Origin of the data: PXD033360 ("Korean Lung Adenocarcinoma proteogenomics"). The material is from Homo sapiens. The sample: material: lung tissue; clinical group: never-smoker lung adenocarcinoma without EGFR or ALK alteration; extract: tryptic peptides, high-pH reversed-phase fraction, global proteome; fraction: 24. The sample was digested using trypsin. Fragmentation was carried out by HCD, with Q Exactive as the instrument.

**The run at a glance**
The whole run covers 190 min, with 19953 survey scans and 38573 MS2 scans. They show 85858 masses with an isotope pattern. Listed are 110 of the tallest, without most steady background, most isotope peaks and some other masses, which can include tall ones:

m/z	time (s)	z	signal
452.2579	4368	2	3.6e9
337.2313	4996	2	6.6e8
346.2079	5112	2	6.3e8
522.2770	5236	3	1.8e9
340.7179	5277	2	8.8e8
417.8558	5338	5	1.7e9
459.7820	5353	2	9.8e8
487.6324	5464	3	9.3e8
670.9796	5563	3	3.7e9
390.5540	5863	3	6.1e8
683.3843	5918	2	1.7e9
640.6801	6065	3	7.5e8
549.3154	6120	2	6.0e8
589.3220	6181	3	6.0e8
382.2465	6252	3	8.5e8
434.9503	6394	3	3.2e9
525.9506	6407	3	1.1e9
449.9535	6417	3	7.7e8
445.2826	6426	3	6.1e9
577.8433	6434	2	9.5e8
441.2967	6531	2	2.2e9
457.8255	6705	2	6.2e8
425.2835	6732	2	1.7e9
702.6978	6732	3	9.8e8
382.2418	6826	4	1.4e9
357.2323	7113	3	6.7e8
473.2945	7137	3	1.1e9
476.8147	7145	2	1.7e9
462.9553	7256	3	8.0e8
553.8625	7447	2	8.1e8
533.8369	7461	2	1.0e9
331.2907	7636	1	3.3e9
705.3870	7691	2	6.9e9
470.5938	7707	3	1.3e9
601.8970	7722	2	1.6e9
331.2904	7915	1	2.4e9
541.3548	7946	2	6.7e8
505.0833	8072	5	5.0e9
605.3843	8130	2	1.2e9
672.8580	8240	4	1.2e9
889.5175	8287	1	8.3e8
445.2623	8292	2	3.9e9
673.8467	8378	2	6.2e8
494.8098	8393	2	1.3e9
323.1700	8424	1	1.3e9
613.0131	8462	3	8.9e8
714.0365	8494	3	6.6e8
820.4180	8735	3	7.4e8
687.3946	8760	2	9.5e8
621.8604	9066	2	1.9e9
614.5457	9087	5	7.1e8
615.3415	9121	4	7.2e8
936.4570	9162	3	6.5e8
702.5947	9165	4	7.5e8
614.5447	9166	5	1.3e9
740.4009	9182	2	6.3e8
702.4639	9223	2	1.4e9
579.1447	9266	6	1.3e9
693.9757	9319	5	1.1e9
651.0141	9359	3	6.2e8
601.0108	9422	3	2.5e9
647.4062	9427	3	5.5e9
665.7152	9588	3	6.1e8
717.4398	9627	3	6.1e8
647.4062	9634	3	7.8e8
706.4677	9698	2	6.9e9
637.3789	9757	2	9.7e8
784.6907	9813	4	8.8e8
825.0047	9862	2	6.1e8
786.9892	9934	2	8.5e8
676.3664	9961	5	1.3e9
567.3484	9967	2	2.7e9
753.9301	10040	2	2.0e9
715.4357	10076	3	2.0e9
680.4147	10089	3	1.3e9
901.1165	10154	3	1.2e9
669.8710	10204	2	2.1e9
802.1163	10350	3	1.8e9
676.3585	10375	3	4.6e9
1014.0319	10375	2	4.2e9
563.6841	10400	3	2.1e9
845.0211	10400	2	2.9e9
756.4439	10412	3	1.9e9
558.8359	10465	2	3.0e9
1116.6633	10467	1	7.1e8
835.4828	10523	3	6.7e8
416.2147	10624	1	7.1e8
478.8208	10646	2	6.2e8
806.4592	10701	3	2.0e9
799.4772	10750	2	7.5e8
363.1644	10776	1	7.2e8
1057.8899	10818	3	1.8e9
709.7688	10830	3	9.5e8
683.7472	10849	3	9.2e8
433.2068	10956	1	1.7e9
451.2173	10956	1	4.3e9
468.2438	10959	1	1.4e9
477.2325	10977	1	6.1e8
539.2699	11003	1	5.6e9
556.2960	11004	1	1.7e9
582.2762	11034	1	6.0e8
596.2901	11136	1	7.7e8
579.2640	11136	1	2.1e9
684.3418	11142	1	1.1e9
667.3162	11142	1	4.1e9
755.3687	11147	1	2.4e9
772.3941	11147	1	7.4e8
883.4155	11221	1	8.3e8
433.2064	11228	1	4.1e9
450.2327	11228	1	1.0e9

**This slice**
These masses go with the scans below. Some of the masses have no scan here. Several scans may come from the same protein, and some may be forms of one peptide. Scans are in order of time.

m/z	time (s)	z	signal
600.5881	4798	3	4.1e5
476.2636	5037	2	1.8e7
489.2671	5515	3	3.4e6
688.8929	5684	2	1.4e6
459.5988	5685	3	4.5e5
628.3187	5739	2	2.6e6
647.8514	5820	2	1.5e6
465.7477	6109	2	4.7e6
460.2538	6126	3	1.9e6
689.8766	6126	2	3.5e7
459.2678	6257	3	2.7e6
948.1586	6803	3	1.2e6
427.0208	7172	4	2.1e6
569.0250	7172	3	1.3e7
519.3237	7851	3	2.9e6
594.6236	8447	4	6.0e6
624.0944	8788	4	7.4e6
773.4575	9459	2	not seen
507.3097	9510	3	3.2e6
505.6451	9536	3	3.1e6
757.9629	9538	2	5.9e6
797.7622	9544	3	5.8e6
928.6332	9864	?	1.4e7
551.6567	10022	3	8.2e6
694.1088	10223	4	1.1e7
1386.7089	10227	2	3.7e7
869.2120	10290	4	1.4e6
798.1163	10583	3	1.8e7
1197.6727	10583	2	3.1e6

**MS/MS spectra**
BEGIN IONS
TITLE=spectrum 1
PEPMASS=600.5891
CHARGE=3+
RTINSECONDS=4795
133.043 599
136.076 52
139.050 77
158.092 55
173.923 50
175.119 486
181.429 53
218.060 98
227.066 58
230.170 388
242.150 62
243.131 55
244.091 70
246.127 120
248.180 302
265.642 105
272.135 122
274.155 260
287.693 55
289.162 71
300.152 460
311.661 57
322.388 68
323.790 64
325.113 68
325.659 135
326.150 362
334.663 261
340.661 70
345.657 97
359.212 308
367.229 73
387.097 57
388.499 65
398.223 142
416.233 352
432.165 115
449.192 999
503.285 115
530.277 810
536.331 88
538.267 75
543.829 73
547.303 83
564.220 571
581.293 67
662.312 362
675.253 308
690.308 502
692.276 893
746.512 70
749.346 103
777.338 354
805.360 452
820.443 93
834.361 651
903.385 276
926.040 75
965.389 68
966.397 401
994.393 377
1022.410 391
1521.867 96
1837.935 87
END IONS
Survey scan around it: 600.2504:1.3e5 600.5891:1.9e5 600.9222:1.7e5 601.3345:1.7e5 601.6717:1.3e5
Plausible peptides:
#1 [+229.1629]-EGNC[+57.0215]SGC[+57.0215]IQDC[+57.0215]NR picked at isotope +1	0.99
Protein: Sperm-associated antigen 1 (SPAG1, Q07617)
Annotated peaks: y3 (449.192) | y5 (692.276) | b3 (530.277) | b6 (834.361) | immonium C(cam) (133.043) | y4 (564.220) | b4 (690.308) | y1 (175.119) | y6 (805.360) | a7 (966.397) | y8 (1022.410) | whole tag (230.170) | b7 (994.393) | a4 (662.312) | b5 (777.338) | b2 (416.233) | b1 (359.212) | y5-NH3 (675.253) | b2-H2O (398.223) | y2-NH3 (272.135) | y3-NH3 (432.165) | a5 (749.346) | int(GC[+57.0215]) (218.060) | y2 (289.162) | int(QD) (244.091) | y7 (965.389) | int(IQ) (242.150) | y1-NH3 (158.092)

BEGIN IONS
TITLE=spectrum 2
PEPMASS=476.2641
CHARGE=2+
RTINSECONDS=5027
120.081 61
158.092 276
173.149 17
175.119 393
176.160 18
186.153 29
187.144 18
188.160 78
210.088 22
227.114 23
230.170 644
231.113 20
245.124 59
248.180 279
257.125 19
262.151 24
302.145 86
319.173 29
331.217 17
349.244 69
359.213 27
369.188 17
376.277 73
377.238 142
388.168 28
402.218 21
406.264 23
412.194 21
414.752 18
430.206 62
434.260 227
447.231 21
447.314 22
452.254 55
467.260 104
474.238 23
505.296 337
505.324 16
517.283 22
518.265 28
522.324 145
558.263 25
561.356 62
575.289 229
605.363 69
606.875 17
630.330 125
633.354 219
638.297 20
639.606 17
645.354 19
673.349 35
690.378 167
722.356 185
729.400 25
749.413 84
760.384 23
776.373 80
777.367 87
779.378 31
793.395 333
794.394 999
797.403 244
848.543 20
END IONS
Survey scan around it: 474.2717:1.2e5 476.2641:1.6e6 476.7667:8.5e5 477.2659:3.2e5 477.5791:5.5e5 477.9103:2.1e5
Plausible peptides:
#1 [+229.1629]-FGAQGSR	0.99
Protein: N-acetylgalactosamine kinase (GALK2, Q01415)
Annotated peaks: whole tag (230.170) | y1 (175.119) | b3 (505.296) | y1-NH3 (158.092) | y6 (575.289) | b2 (434.260) | b4 (633.354) | b5 (690.378) | b1 (377.238) | precursor-H2O^2 (467.260) | y3-NH3 (302.145) | a1 (349.244) | a4 (605.363) | y4-NH3 (430.206) | immonium F (120.081) | y2-NH3 (245.124) | b5-NH3 (673.349) | y3 (319.173) | y5 (518.265) | y6-NH3 (558.263) | y2 (262.151) | b6-NH3 (760.384) | a2 (406.264) | y4 (447.231) | int(GAQ) (257.125)

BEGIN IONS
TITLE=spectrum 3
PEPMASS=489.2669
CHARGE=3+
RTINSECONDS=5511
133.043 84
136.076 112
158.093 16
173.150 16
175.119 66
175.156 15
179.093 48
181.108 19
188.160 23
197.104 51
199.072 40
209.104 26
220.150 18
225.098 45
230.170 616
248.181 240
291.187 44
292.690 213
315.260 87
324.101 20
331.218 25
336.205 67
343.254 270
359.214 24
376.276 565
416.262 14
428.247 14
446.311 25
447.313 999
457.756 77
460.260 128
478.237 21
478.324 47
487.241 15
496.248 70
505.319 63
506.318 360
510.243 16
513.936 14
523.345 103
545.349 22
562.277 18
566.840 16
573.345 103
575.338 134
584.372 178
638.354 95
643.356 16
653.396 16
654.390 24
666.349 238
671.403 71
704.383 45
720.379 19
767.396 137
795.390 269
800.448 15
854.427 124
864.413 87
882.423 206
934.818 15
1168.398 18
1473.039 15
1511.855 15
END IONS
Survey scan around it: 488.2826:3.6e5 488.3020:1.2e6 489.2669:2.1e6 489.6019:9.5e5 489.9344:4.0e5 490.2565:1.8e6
Plausible peptides:
#1 [+229.1629]-LYC[+57.0215]ESHAK[+229.1629]	0.99
Protein: PDZ and LIM domain protein 4 (PDLIM4, P50479)
Annotated peaks: y2 (447.313) | whole tag (230.170) | y1 (376.276) | b2 (506.318) | b1 (343.254) | b4 (795.390) | b3 (666.349) | y3^2 (292.690) | b5 (882.423) | y3 (584.372) | a4 (767.396) | a5 (854.427) | immonium Y (136.076) | a3 (638.354) | a1 (315.260) | b5-H2O (864.413) | immonium C(cam) (133.043) | y4 (671.403) | y4^2 (336.205) | int(SH-CO) (197.104) | a2 (478.324) | int(SH) (225.098) | int(HA) (209.104) | int(YC[+57.0215]) (324.101) | int(HA-CO) (181.108) | y7^2 (562.277) | b6^2 (510.243) | y4-H2O (653.396) | y5 (800.448)

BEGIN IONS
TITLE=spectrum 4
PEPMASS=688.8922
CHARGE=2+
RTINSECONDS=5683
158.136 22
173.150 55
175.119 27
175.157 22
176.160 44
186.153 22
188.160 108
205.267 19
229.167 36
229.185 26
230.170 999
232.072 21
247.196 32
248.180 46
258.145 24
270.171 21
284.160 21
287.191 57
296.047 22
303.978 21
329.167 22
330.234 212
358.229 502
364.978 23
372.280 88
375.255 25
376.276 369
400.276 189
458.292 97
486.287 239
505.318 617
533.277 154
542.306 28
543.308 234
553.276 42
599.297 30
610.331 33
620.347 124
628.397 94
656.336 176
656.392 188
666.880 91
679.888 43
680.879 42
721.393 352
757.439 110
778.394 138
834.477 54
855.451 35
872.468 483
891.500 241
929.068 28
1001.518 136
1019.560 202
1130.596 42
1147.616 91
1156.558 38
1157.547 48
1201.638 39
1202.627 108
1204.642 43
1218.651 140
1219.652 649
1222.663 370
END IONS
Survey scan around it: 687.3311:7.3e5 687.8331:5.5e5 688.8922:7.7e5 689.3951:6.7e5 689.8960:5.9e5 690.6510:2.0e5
Plausible peptides:
#1 [+229.1629]-QQGITDEK[+229.1629]	0.99
Protein: Sperm-associated antigen 1 (SPAG1, Q07617)
Annotated peaks: whole tag (230.170) | y2 (505.318) | b1 (358.229) | b6 (872.468) | y1 (376.276) | y4 (721.393) | y6 (891.500) | b2 (486.287) | b3 (543.308) | a1 (330.234) | y7 (1019.560) | b4 (656.392) | b7 (1001.518) | y3 (620.347) | b5 (757.439) | a2 (458.292) | a4 (628.397) | y5 (834.477) | precursor-H2O^2 (679.888)

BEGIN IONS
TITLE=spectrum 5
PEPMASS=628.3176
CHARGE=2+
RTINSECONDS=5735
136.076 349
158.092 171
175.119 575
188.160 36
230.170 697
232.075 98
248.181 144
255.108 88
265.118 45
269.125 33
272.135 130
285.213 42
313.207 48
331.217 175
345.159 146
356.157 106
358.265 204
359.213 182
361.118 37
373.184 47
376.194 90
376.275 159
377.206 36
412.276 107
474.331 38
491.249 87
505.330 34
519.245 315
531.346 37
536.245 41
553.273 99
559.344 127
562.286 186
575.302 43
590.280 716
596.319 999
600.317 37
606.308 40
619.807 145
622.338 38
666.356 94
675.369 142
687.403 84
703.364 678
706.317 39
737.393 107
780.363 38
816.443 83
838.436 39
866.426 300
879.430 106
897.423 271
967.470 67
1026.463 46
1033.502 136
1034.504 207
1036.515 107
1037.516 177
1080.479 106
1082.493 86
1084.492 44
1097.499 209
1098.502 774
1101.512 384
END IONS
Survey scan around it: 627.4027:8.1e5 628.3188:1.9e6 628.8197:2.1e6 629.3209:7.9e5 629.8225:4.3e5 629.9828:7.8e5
Plausible peptides:
#1 [+229.1629]-EC[+57.0215]AIYTNR	0.99
Protein: Sperm-associated antigen 1 (SPAG1, Q07617)
Annotated peaks: b3 (590.280) | whole tag (230.170) | b4 (703.364) | y1 (175.119) | immonium Y (136.076) | b2 (519.245) | b5 (866.426) | y7 (897.423) | a3 (562.286) | b1 (359.213) | a1 (331.217) | y1-NH3 (158.092) | int(C[+57.0215]AI) (345.159) | precursor-NH3^2 (619.807) | a4 (675.369) | y2-NH3 (272.135) | y6 (737.393) | y4 (553.273) | int(C[+57.0215]A) (232.075) | y5 (666.356) | a2 (491.249) | b6 (967.470) | y3-NH3 (373.184) | int(YT) (265.118) | y4-NH3 (536.245) | a5 (838.436)

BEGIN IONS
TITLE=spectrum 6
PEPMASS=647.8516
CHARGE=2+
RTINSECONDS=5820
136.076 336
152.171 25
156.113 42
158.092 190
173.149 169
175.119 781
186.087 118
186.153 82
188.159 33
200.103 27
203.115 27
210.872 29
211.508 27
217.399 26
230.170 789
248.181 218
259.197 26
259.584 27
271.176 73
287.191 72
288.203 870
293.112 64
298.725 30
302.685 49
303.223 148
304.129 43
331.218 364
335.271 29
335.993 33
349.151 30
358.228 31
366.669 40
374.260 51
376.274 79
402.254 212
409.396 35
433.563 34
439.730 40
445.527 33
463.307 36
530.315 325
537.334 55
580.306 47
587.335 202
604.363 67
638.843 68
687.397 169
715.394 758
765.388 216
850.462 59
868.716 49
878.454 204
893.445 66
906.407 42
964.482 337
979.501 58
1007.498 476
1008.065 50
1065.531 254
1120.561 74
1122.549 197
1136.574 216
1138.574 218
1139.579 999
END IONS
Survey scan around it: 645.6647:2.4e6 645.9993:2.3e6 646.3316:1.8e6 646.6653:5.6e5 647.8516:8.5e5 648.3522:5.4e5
Plausible peptides:
#1 [+229.1629]-TAQGQYELR	0.99
Protein: Tenascin (TNC, P24821)
Annotated peaks: y2 (288.203) | whole tag (230.170) | y1 (175.119) | b5 (715.394) | b7 (1007.498) | b1 (331.218) | y8 (964.482) | immonium Y (136.076) | b3 (530.315) | y6 (765.388) | b2 (402.254) | b6 (878.454) | b4 (587.335) | y1-NH3 (158.092) | a5 (687.397) | a1 (303.223) | int(QG) (186.087) | y2-NH3 (271.176) | precursor-H2O^2 (638.843) | y7 (893.445) | int(YE) (293.112) | a6 (850.462) | a7 (979.501) | a2 (374.260) | y4 (580.306) | int(GQY) (349.151) | int(AQ) (200.103)

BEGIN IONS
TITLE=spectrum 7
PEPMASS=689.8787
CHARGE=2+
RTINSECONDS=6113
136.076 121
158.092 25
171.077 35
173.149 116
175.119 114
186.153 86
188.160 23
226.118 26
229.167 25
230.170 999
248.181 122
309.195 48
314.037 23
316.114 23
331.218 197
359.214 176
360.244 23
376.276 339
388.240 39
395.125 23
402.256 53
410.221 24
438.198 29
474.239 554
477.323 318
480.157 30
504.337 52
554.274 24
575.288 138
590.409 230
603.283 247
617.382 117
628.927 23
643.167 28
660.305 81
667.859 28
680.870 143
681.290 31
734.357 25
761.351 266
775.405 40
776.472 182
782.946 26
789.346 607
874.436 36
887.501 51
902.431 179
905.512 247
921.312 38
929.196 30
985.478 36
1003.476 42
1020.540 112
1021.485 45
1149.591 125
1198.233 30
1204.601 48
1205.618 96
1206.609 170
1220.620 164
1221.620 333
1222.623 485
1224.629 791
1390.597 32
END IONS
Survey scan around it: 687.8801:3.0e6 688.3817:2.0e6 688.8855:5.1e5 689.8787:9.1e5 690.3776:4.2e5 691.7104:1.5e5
Plausible peptides:
#1 [+229.1629]-EDEGEITK[+229.1629]	0.99
Protein: Tenascin (TNC, P24821)
Annotated peaks: whole tag (230.170) | b5 (789.346) | b2 (474.239) | y1 (376.276) | y2 (477.323) | a5 (761.351) | y6 (905.512) | b3 (603.283) | y3 (590.409) | a1 (331.218) | y5 (776.472) | b6 (902.431) | b1 (359.214) | precursor-H2O^2 (680.870) | a3 (575.288) | y7 (1020.540) | b4 (660.305) | y6-H2O (887.501) | b7 (1003.476) | a6 (874.436) | int(EGE) (316.114)

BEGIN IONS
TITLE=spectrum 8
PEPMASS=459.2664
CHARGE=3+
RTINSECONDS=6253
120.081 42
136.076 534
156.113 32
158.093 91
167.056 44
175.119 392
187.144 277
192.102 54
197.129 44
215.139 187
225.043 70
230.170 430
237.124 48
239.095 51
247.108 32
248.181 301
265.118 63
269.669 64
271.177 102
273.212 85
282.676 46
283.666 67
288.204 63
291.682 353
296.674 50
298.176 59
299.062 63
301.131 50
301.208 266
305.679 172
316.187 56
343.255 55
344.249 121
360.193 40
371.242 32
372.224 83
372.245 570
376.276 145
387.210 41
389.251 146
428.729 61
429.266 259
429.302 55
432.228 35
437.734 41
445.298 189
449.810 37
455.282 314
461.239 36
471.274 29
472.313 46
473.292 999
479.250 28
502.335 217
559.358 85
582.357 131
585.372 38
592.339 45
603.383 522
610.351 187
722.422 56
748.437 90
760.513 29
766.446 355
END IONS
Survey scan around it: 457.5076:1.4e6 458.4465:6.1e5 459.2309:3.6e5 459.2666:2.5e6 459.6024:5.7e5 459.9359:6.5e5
Plausible peptides:
#1 [+229.1629]-AATHYTITIR	0.99
Protein: Tenascin (TNC, P24821)
Annotated peaks: b3 (473.292) | b2 (372.245) | immonium Y (136.076) | y5 (603.383) | whole tag (230.170) | y1 (175.119) | y6 (766.446) | b3-H2O (455.282) | int(TI-CO) (187.144) | b1 (301.208) | y4 (502.335) | a3 (445.298) | int(TI) (215.139) | b4 (610.351) | b4^2 (305.679) | y3 (389.251) | a4 (582.357) | a2 (344.249) | y2-NH3 (271.177) | y1-NH3 (158.093) | y6-H2O (748.437) | a1 (273.212) | y3-NH3 (372.224) | y2 (288.204) | int(YT) (265.118) | b6-H2O^2 (428.729) | int(TIT-H2O) (298.176) | int(TIT) (316.187) | int(HY) (301.131) | b4-H2O^2 (296.674) | int(YT-CO) (237.124) | b4-H2O (592.339) | int(TI-H2O) (197.129) | b5^2 (387.210) | b6^2 (437.734) | y5-H2O (585.372) | int(YT-H2O) (247.108) | y3-H2O (371.242) | int(YTIT) (479.250)

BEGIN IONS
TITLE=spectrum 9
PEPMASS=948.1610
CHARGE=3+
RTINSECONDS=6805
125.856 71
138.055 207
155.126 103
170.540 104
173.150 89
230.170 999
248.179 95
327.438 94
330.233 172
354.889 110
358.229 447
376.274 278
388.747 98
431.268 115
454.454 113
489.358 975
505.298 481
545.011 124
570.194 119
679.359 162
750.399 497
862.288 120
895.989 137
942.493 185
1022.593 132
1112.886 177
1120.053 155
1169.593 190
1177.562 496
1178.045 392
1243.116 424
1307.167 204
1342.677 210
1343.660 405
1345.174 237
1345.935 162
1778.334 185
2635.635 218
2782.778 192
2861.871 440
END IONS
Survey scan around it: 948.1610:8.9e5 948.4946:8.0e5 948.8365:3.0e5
Plausible peptides:
#1 [+229.1629]-QFSSASSQQGQEEK[+229.1629]EEDLK[+229.1629]	0.90
Protein: Translation initiation factor eIF2B subunit gamma (EIF2B3, Q9NR50)
Annotated peaks: whole tag (230.170) | y2 (489.358) | b5 (750.399) | b17^2 (1177.562) | b2 (505.298) | b1 (358.229) | y18^2 (1243.116) | y1 (376.274) | y17^2 (1169.593) | precursor-NH3^3 (942.493) | a1 (330.233) | b4 (679.359) | b16^2 (1120.053) | y11^2 (895.989)

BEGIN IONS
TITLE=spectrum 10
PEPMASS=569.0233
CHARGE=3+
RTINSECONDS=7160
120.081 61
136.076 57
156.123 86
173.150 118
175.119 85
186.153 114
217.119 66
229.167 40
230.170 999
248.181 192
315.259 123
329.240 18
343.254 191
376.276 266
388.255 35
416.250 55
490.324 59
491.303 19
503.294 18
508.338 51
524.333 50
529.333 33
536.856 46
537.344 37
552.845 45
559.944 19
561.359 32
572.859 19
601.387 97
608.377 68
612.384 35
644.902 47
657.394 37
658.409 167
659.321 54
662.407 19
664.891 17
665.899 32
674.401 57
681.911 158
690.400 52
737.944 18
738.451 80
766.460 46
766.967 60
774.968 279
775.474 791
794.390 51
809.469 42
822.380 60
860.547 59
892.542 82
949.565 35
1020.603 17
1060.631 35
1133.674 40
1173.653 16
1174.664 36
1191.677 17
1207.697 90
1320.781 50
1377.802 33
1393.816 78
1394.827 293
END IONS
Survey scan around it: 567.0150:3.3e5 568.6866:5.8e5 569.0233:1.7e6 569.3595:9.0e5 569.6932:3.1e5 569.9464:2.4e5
Plausible peptides:
#1 [+229.1629]-IFAEK[+229.1629]GPQK[+229.1629]	0.99
Protein: Tenascin (TNC, P24821)
Annotated peaks: whole tag (230.170) | y1 (376.276) | b1 (343.254) | y4 (658.409) | y8^2 (681.911) | a1 (315.259) | y3 (601.387) | y7^2 (608.377) | immonium F (120.081) | b2 (490.324) | b4 (690.400) | y5^2 (508.338) | b5^2 (524.333) | b6^2 (552.845) | b3 (561.359) | a4 (662.407) | y6^2 (572.859)

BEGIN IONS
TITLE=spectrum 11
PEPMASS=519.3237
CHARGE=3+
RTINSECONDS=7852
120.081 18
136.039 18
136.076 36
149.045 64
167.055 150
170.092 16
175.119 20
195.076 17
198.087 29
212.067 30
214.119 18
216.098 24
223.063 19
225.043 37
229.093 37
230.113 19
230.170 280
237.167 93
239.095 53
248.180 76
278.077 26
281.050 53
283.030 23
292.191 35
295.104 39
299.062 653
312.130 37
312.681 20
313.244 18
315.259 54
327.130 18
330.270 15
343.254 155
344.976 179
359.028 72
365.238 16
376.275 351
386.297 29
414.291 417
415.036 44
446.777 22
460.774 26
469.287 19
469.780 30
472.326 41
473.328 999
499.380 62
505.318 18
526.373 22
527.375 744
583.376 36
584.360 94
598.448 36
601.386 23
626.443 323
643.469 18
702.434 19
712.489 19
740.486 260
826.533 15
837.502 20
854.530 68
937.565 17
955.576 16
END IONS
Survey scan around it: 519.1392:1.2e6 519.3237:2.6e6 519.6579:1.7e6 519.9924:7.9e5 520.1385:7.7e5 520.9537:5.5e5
Plausible peptides:
#1 [+229.1629]-LALVNNTQPK[+229.1629]	0.99
Protein: Superkiller complex protein 3 (SKIC3, Q6PGP7)
Annotated peaks: y2 (473.328) | b3 (527.375) | b2 (414.291) | y1 (376.275) | b4 (626.443) | whole tag (230.170) | b5 (740.486) | b1 (343.254) | y3-NH3 (584.360) | y2^2 (237.167) | b6 (854.530) | a3 (499.380) | a1 (315.259) | int(NN) (229.093) | a4 (598.448) | y3-H2O (583.376) | int(NT-H2O) (198.087) | a2 (386.297) | int(NT) (216.098) | y3 (601.386) | b6-NH3 (837.502) | y4 (702.434) | a5 (712.489) | int(TQ) (230.113) | int(VN) (214.119) | b7-H2O (937.565) | b7 (955.576) | a6 (826.533)

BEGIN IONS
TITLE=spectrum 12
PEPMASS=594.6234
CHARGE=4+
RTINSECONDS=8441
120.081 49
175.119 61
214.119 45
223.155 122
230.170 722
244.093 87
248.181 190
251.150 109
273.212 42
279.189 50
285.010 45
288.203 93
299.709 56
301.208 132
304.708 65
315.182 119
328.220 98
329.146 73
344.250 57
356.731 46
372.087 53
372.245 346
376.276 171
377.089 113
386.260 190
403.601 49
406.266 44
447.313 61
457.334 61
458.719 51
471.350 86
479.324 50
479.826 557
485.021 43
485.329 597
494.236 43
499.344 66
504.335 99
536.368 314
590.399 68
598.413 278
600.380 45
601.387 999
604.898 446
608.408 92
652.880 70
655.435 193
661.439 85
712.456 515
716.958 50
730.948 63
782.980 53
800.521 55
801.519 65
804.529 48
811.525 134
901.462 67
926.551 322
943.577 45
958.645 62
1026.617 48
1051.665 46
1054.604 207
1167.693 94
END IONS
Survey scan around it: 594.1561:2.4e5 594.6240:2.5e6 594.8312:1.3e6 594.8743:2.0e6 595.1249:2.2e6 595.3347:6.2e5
Plausible peptides:
#1 [+229.1629]-AAILGGVDQIHIK[+229.1629]PGAK[+229.1629]	0.99
Protein: rRNA 2'-O-methyltransferase fibrillarin (FBL, P22087)
Annotated peaks: y4 (601.387) | whole tag (230.170) | b3 (485.329) | y5^2 (479.826) | b6 (712.456) | y7^2 (604.898) | b2 (372.245) | b8 (926.551) | y6^2 (536.368) | b4 (598.413) | b9 (1054.604) | b5 (655.435) | y1 (376.276) | b7 (811.525) | b1 (301.208) | int(IH-CO) (223.155) | int(IH) (251.150) | y3 (504.335) | b10 (1167.693) | int(HIK[+229.1629]) (608.408) | int(DQ) (244.093) | int(IK[+229.1629]) (471.350) | y8^2 (661.439) | int(GGVD) (329.146) | b11^2 (652.880) | y5 (958.645) | a3 (457.334) | y2 (447.313) | a2 (344.250) | y10^2 (782.980) | y9-NH3^2 (716.958) | y7^3 (403.601) | a9 (1026.617) | int(GGV) (214.119) | int(DQIH) (494.236) | a1 (273.212)

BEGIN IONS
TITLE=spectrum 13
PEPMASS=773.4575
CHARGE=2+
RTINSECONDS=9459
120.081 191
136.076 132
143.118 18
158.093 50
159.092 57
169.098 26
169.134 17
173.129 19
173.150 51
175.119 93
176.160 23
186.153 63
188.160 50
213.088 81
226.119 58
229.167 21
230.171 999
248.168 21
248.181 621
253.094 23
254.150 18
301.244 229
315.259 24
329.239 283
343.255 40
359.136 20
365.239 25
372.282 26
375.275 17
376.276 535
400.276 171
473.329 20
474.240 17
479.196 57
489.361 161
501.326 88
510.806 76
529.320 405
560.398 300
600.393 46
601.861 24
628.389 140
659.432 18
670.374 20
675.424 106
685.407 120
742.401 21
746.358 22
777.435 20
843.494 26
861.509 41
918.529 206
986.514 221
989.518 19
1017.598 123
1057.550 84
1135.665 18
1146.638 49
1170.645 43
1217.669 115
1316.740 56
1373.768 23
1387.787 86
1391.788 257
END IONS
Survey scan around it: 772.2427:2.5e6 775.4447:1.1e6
Plausible peptides:
#1 [+229.1629]-VAEVGWDALK[+229.1629]	0.99
Protein: Tenascin (TNC, P24821)
Annotated peaks: whole tag (230.171) | y1 (376.276) | b3 (529.320) | y3 (560.398) | b1 (329.239) | a1 (301.244) | b7 (986.514) | y6 (918.529) | b2 (400.276) | y2 (489.361) | b4 (628.389) | y7 (1017.598) | b5 (685.407) | y9 (1217.669) | y4 (675.424) | a3 (501.326) | b8 (1057.550) | immonium W (159.092) | y8 (1146.638) | a4 (600.393) | b9 (1170.645) | y5 (861.509) | a2 (372.282) | y5-H2O (843.494) | int(GWD) (359.136)

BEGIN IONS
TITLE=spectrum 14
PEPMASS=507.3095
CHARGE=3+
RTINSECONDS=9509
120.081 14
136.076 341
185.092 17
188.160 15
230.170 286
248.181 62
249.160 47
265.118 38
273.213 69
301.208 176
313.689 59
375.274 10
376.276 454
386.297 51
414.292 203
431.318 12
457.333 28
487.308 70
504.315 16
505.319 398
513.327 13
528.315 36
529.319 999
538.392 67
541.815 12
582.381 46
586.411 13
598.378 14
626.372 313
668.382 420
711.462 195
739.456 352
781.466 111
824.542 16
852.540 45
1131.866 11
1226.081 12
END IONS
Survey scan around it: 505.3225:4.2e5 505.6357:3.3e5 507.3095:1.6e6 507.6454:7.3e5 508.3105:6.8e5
Plausible peptides:
#1 [+229.1629]-ALDPLLYEK[+229.1629]	0.99
Protein: Geranylgeranyl transferase type-2 subunit alpha (RABGGTA, Q92696)
Annotated peaks: b3 (529.319) | y1 (376.276) | y3 (668.382) | y2 (505.319) | b5 (739.456) | immonium Y (136.076) | b4 (626.372) | whole tag (230.170) | b2 (414.292) | a5 (711.462) | b1 (301.208) | y4 (781.466) | y2-H2O (487.308) | a1 (273.213) | a2 (386.297) | b6 (852.540) | a6 (824.542) | a4 (598.378)

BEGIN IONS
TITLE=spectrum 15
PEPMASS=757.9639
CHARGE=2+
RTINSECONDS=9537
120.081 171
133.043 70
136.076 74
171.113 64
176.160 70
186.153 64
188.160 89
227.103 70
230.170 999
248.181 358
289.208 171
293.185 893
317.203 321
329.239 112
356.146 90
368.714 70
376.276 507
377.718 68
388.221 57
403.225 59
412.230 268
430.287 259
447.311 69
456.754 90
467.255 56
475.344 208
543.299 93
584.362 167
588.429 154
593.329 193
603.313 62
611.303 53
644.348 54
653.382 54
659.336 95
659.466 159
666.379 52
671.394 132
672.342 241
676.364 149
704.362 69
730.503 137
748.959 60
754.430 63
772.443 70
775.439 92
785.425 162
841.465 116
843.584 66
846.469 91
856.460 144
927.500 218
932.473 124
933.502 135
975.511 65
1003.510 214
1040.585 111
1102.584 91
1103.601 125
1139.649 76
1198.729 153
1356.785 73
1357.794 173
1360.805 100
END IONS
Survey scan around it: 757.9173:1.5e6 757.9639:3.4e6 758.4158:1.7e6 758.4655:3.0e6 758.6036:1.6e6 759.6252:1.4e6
Plausible peptides:
#1 [+229.1629]-SPEELAALVK[+229.1629]	0.99
Protein: Geranylgeranyl transferase type-2 subunit alpha (RABGGTA, Q92696)
Annotated peaks: whole tag (230.170) | y1 (376.276) | b1 (317.203) | b4 (672.342) | b7 (927.500) | y2 (475.344) | a1 (289.208) | b5 (785.425) | y4 (659.466) | y3 (588.429) | y9 (1198.729) | b6 (856.460) | y5 (730.503) | b8 (1040.585) | b3 (543.299) | int(PEE) (356.146) | b9 (1139.649) | y6 (843.584) | precursor-H2O^2 (748.959) | a4 (644.348) | int(PEELAA) (611.303)

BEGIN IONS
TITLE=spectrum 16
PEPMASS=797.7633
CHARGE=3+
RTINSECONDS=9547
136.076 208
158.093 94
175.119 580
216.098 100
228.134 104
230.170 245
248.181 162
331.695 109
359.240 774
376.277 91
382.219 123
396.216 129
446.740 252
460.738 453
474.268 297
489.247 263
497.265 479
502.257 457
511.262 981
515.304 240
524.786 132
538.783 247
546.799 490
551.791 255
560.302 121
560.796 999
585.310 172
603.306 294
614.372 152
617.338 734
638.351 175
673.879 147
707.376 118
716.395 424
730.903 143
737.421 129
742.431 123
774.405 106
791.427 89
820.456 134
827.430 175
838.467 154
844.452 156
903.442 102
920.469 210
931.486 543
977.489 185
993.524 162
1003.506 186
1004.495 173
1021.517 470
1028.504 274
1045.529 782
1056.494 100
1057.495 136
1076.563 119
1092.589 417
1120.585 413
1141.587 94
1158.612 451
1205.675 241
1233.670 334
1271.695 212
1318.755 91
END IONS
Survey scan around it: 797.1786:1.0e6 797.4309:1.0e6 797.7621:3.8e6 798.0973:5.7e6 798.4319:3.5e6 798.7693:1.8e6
Plausible peptides:
#1 [+229.1629]-RFEEETVLLNSQLEDAIR	0.99
Protein: Protein bicaudal D homolog 1 (BICD1, Q96G01)
Annotated peaks: b7^2 (560.796) | b6^2 (511.262) | y9 (1045.529) | y3 (359.240) | b8^2 (617.338) | y1 (175.119) | y8 (931.486) | b6 (1021.517) | b6-H2O^2 (502.257) | b5^2 (460.738) | y10 (1158.612) | y6 (716.395) | a7 (1092.589) | b7 (1120.585) | b8 (1233.670) | y4 (474.268) | y5 (603.306) | y9-NH3 (1028.504) | b7-H2O^2 (551.791) | whole tag (230.170) | a8 (1205.675) | y11 (1271.695) | b5 (920.469) | y17^2 (1003.506) | y7-NH3 (827.430) | b6-NH3 (1004.495) | a6 (993.524) | y7 (844.452) | b9^2 (673.879) | b10^2 (730.903) | b4^2 (396.216) | b3^2 (331.695) | int(LN) (228.134) | b5-NH3 (903.442) | int(SQ) (216.098) | y1-NH3 (158.093) | y10-NH3 (1141.587) | b4 (791.427)

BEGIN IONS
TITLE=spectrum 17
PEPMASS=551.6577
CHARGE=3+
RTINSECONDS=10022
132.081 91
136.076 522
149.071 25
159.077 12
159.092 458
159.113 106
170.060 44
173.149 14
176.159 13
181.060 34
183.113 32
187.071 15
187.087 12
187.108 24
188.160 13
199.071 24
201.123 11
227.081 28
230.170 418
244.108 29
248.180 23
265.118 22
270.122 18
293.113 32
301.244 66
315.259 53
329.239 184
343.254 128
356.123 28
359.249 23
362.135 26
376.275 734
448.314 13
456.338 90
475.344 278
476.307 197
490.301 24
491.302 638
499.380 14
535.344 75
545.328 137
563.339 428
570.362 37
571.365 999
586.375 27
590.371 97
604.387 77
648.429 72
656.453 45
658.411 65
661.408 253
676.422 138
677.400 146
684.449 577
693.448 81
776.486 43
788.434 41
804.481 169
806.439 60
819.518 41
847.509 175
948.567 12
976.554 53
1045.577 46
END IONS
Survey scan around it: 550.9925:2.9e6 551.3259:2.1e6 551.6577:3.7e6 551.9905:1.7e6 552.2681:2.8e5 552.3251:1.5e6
Plausible peptides:
#1 [+229.1629]-LLDLYESVDK[+229.1629]	0.99
Protein: Superkiller complex protein 3 (SKIC3, Q6PGP7)
Annotated peaks: b3 (571.365) | y1 (376.275) | y2 (491.302) | b4 (684.449) | immonium Y (136.076) | whole tag (230.170) | b5 (847.509) | y4 (677.400) | b1 (343.254) | int(SV-CO) (159.113) | y3 (590.371) | b2 (456.338) | y5 (806.439) | b6 (976.554) | a1 (315.259) | b7-H2O (1045.577) | a4 (656.453) | y5-H2O (788.434) | a5 (819.518) | int(YE) (293.113) | int(SV) (187.108) | y1-NH3 (359.249) | int(YE-CO) (265.118)

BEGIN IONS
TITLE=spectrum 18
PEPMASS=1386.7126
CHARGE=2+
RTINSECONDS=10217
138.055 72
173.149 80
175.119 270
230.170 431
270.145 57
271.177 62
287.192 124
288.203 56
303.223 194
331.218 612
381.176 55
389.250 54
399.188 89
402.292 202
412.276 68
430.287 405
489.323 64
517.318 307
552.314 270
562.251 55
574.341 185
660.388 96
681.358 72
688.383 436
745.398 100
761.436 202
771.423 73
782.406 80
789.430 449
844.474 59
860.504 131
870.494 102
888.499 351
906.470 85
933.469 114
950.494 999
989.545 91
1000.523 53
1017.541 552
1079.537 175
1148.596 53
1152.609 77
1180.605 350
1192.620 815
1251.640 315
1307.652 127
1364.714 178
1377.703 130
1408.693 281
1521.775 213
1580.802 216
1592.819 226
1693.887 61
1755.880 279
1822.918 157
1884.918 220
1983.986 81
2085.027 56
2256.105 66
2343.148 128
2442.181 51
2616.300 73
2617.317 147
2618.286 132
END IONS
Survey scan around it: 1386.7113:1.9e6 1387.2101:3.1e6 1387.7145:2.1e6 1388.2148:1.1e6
Plausible peptides:
#1 [+229.1629]-TVSGNTVEYALTDLEPATEYTLR	0.99
Protein: Tenascin (TNC, P24821)
Annotated peaks: y8 (950.494) | y10 (1192.620) | b1 (331.218) | b8 (1017.541) | b6 (789.430) | b5 (688.383) | whole tag (230.170) | b2 (430.287) | b7 (888.499) | b9 (1180.605) | b10 (1251.640) | b3 (517.318) | y12 (1408.693) | y15 (1755.880) | y1 (175.119) | y4 (552.314) | y14 (1592.819) | y16 (1884.918) | b13 (1580.802) | y13 (1521.775) | a6 (761.436) | a2 (402.292) | a1 (303.223) | b4 (574.341) | y9 (1079.537) | b15 (1822.918) | a7 (860.504) | precursor-H2O^2 (1377.703) | y21 (2343.148) | y11 (1307.652) | y8-NH3 (933.469) | b7-H2O (870.494) | a5 (660.388) | a8 (989.545) | int(EPAT) (399.188) | y17 (1983.986) | y6 (782.406) | a9 (1152.609) | b6-H2O (771.423) | y5 (681.358) | b2-H2O (412.276) | y20 (2256.105) | a3 (489.323) | y2-NH3 (271.177) | b14 (1693.887) | int(PAT) (270.145) | y18 (2085.027) | y2 (288.203) | int(PATEY) (562.251) | y3 (389.250) | b8-NH3 (1000.523)

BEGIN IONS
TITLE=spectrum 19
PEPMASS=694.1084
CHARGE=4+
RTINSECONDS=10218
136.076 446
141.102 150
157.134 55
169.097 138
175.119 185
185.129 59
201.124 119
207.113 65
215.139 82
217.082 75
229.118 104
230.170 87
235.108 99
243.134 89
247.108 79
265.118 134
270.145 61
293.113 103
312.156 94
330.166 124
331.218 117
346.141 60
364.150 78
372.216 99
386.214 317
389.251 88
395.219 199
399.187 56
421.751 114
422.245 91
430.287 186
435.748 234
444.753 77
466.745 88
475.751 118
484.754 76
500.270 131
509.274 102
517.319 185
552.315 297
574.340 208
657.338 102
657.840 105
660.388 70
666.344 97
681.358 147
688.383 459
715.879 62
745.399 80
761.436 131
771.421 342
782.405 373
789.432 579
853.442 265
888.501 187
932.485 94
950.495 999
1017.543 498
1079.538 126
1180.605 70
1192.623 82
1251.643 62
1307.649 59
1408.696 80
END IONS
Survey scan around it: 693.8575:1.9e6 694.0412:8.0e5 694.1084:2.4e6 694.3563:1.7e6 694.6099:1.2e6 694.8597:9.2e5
Plausible peptides:
#1 [+229.1629]-TVSGNTVEYALTDLEPATEYTLR picked at isotope +1	0.99
Protein: Tenascin (TNC, P24821)
Annotated peaks: y8 (950.495) | b6 (789.432) | b8 (1017.543) | b5 (688.383) | immonium Y (136.076) | y6 (782.405) | b6-H2O (771.421) | y4 (552.315) | y7 (853.442) | b4 (574.340) | b7 (888.501) | b2 (430.287) | y1 (175.119) | b3 (517.319) | int(PA-CO) (141.102) | y5 (681.358) | int(PA) (169.097) | int(YT) (265.118) | a6 (761.436) | y9 (1079.538) | int(TVE) (330.166) | int(TV) (201.124) | y8^2 (475.751) | b1 (331.218) | int(VE) (229.118) | int(EY) (293.113) | int(YA) (235.108) | y8-H2O (932.485) | int(TVE-H2O) (312.156) | int(LE) (243.134) | y3 (389.251) | y8-H2O^2 (466.745) | whole tag (230.170) | int(LT) (215.139) | y10 (1192.623) | y12 (1408.696) | int(YT-H2O) (247.108) | int(EYA) (364.150) | int(TD) (217.082) | a5 (660.388) | b9 (1180.605) | int(YA-CO) (207.113) | b10 (1251.643) | int(PAT) (270.145) | int(EYA-H2O) (346.141) | y11 (1307.649) | int(AL) (185.129) | int(EPAT) (399.187) | int(AL-CO) (157.134)

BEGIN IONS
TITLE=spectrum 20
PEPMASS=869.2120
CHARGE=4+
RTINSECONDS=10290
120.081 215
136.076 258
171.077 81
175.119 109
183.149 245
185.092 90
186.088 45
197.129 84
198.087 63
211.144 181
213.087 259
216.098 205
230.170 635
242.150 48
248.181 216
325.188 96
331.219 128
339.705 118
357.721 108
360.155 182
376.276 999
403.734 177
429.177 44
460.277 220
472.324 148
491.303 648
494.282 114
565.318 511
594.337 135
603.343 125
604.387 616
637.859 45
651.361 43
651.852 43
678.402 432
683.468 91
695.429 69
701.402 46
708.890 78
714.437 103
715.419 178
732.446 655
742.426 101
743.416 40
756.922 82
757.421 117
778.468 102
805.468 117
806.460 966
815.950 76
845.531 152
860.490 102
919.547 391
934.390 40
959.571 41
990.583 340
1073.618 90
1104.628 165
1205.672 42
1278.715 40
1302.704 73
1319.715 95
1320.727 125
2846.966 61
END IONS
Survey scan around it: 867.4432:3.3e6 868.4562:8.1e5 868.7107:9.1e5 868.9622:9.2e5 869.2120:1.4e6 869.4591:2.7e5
Plausible peptides:
#1 [+229.1629]-TYALQLANTNPLYPDFSTSANNIQIDK[+229.1629] picked at isotope +3	0.98
Protein: N-acetylgalactosamine kinase (GALK2, Q01415)
Annotated peaks: y1 (376.276) | b5 (806.460) | y4 (732.446) | y2 (491.303) | whole tag (230.170) | y3 (604.387) | b3 (565.318) | b4 (678.402) | b6 (919.547) | b7 (990.583) | int(PD) (213.087) | immonium Y (136.076) | int(PL-CO) (183.149) | immonium F (120.081) | int(NT) (216.098) | int(PDF) (360.155) | int(PL) (211.144) | y4-NH3 (715.419) | b8 (1104.628) | y5 (845.531) | b1 (331.219) | b10 13C (1320.727) | b2 (494.282) | y4-H2O^2 (357.721) | y4-H2O (714.437) | a5 (778.468) | int(NPL) (325.188) | b10 (1319.715) | int(PD-CO) (185.092) | y7 (1073.618) | int(NT-H2O) (198.087) | int(LQ) (242.150) | int(AN) (186.088) | b9 (1205.672) | y6 (959.571)

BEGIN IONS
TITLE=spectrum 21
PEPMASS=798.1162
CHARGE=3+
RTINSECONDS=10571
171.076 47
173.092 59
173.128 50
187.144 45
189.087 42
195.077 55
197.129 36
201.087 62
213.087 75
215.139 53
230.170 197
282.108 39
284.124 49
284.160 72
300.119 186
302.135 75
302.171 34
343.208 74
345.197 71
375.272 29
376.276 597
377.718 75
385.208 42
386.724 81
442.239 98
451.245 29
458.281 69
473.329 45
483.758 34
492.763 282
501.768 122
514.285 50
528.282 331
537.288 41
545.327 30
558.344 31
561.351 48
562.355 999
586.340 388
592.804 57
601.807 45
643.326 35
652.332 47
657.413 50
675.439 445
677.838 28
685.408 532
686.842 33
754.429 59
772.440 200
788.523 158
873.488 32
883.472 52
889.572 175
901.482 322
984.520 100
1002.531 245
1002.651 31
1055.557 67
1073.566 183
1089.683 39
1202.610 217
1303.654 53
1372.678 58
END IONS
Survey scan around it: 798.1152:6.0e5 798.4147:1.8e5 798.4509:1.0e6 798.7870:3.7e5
Plausible peptides:
#1 [+229.1629]-DLQVSETAETSLTLLWK[+229.1629]	0.99
Protein: Tenascin (TNC, P24821)
Annotated peaks: y2 (562.355) | y1 (376.276) | b4 (685.408) | y3 (675.439) | b3 (586.340) | b6 (901.482) | b7 (1002.531) | b9 (1202.610) | b5 (772.440) | whole tag (230.170) | b8 (1073.566) | y5 (889.572) | y4 (788.523) | b7-H2O (984.520) | int(ETA) (302.135) | int(TSL-H2O) (284.160) | b1 (345.197) | b2 (458.281) | b8-H2O (1055.557) | int(AE) (201.087) | b5-H2O (754.429) | int(TA) (173.092) | b11-H2O (1372.678) | int(LT) (215.139) | b10 (1303.654) | b6-H2O (883.472) | a4 (657.413) | int(ETA-H2O) (284.124) | int(TS-H2O) (171.076) | int(LT-CO) (187.144) | int(TS) (189.087) | y7 (1089.683) | int(LT-H2O) (197.129) | int(TSL) (302.171) | a6 (873.488) | y6 (1002.651) | a3 (558.344) | y2-NH3 (545.327)

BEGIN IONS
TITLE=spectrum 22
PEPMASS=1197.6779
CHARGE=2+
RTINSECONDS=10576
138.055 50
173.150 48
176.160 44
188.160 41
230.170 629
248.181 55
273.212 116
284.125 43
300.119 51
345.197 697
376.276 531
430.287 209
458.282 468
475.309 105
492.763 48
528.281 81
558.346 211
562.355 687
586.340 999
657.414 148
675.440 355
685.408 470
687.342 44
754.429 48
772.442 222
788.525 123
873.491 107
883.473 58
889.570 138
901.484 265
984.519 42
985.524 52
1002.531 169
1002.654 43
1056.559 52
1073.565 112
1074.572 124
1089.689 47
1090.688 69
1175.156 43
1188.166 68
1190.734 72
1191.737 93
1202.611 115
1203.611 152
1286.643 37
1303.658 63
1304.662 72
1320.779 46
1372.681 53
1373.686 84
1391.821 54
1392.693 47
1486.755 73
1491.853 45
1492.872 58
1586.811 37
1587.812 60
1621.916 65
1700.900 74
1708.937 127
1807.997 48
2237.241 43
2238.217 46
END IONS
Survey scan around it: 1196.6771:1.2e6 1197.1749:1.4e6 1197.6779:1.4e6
Plausible peptides:
#1 [+229.1629]-DLQVSETAETSLTLLWK[+229.1629] picked at isotope +2	0.99
Protein: Tenascin (TNC, P24821)
Annotated peaks: b3 (586.340) | b1 (345.197) | y2 (562.355) | whole tag (230.170) | y1 (376.276) | b4 (685.408) | b2 (458.282) | y3 (675.440) | b6 (901.484) | b5 (772.442) | a3 (558.346) | a2 (430.287) | b7 (1002.531) | b9 13C (1203.611) | a4 (657.414) | y5 (889.570) | b8 13C (1074.572) | y4 (788.525) | b9 (1202.611) | b8 (1073.565) | a6 (873.491) | y8 13C (1191.737) | b11-H2O 13C (1373.686) | b12-NH3 (1486.755) | b10 13C (1304.662) | y8 (1190.734) | y7 13C (1090.688) | precursor-NH3^2 (1188.166) | b10 (1303.658) | b13-H2O 13C (1587.812) | b6-H2O (883.473) | b11-H2O (1372.681) | b7-H2O 13C (985.524) | b5-H2O (754.429) | y7 (1089.689) | y11 (1491.853) | y6 (1002.654) | b7-H2O (984.519) | b13-H2O (1586.811) | b10-NH3 (1286.643)

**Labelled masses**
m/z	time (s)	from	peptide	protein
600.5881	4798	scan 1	[+229.1629]-EGNC[+57.0215]SGC[+57.0215]IQDC[+57.0215]NR picked at isotope +1	SPAG1
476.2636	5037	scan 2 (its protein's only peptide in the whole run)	[+229.1629]-FGAQGSR	GALK2 (rests on one peptide)
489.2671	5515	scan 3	[+229.1629]-LYC[+57.0215]ESHAK[+229.1629]	PDLIM4
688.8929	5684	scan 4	[+229.1629]-QQGITDEK[+229.1629]	SPAG1
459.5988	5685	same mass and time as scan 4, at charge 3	[+229.1629]-QQGITDEK[+229.1629]	SPAG1
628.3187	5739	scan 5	[+229.1629]-EC[+57.0215]AIYTNR	SPAG1
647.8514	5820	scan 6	[+229.1629]-TAQGQYELR	TNC
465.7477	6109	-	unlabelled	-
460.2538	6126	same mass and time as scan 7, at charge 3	[+229.1629]-EDEGEITK[+229.1629]	TNC
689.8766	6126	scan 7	[+229.1629]-EDEGEITK[+229.1629]	TNC
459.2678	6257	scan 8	[+229.1629]-AATHYTITIR	TNC
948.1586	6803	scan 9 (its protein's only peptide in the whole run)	[+229.1629]-QFSSASSQQGQEEK[+229.1629]EEDLK[+229.1629]	EIF2B3 (rests on one peptide)
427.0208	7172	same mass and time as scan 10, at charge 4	[+229.1629]-IFAEK[+229.1629]GPQK[+229.1629]	TNC
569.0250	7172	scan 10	[+229.1629]-IFAEK[+229.1629]GPQK[+229.1629]	TNC
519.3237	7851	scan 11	[+229.1629]-LALVNNTQPK[+229.1629]	SKIC3
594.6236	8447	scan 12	[+229.1629]-AAILGGVDQIHIK[+229.1629]PGAK[+229.1629]	FBL
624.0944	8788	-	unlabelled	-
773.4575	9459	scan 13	[+229.1629]-VAEVGWDALK[+229.1629]	TNC
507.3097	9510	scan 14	[+229.1629]-ALDPLLYEK[+229.1629]	RABGGTA
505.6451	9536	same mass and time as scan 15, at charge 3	[+229.1629]-SPEELAALVK[+229.1629]	RABGGTA
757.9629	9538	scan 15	[+229.1629]-SPEELAALVK[+229.1629]	RABGGTA
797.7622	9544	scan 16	[+229.1629]-RFEEETVLLNSQLEDAIR	BICD1
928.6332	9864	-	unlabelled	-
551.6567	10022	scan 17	[+229.1629]-LLDLYESVDK[+229.1629]	SKIC3
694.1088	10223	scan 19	[+229.1629]-TVSGNTVEYALTDLEPATEYTLR picked at isotope +1	TNC
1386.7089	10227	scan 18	[+229.1629]-TVSGNTVEYALTDLEPATEYTLR	TNC
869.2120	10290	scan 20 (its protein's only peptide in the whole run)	[+229.1629]-TYALQLANTNPLYPDFSTSANNIQIDK[+229.1629] picked at isotope +3	GALK2 (rests on one peptide)
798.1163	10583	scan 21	[+229.1629]-DLQVSETAETSLTLLWK[+229.1629]	TNC
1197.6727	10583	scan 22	[+229.1629]-DLQVSETAETSLTLLWK[+229.1629] picked at isotope +2	TNC

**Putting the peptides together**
- Scans 1, 4 and 5: 3 peptides of Sperm-associated antigen 1 (SPAG1, Q07617). These scans cover residues 500-512, 614-621 and 656-663 of its 926 residues.
- Scans 2 and 20: 2 peptides of N-acetylgalactosamine kinase (GALK2, Q01415). These scans cover residues 76-102 and 392-398 of its 458 residues.
- Scans 6, 7, 8, 10, 13, 18, 19, 21 and 22: 7 peptides of Tenascin (TNC, P24821). These scans cover residues 752-759, 990-1006, 1173-1182, 1227-1236, 1844-1875 and 2065-2073 of its 2201 residues.
- Scans 11 and 17: 2 peptides of Superkiller complex protein 3 (SKIC3, Q6PGP7). These scans cover residues 103-112 and 1286-1295 of its 1564 residues.
- Scans 14 and 15: 2 peptides of Geranylgeranyl transferase type-2 subunit alpha (RABGGTA, Q92696). These scans cover residues 81-90 and 394-402 of its 567 residues.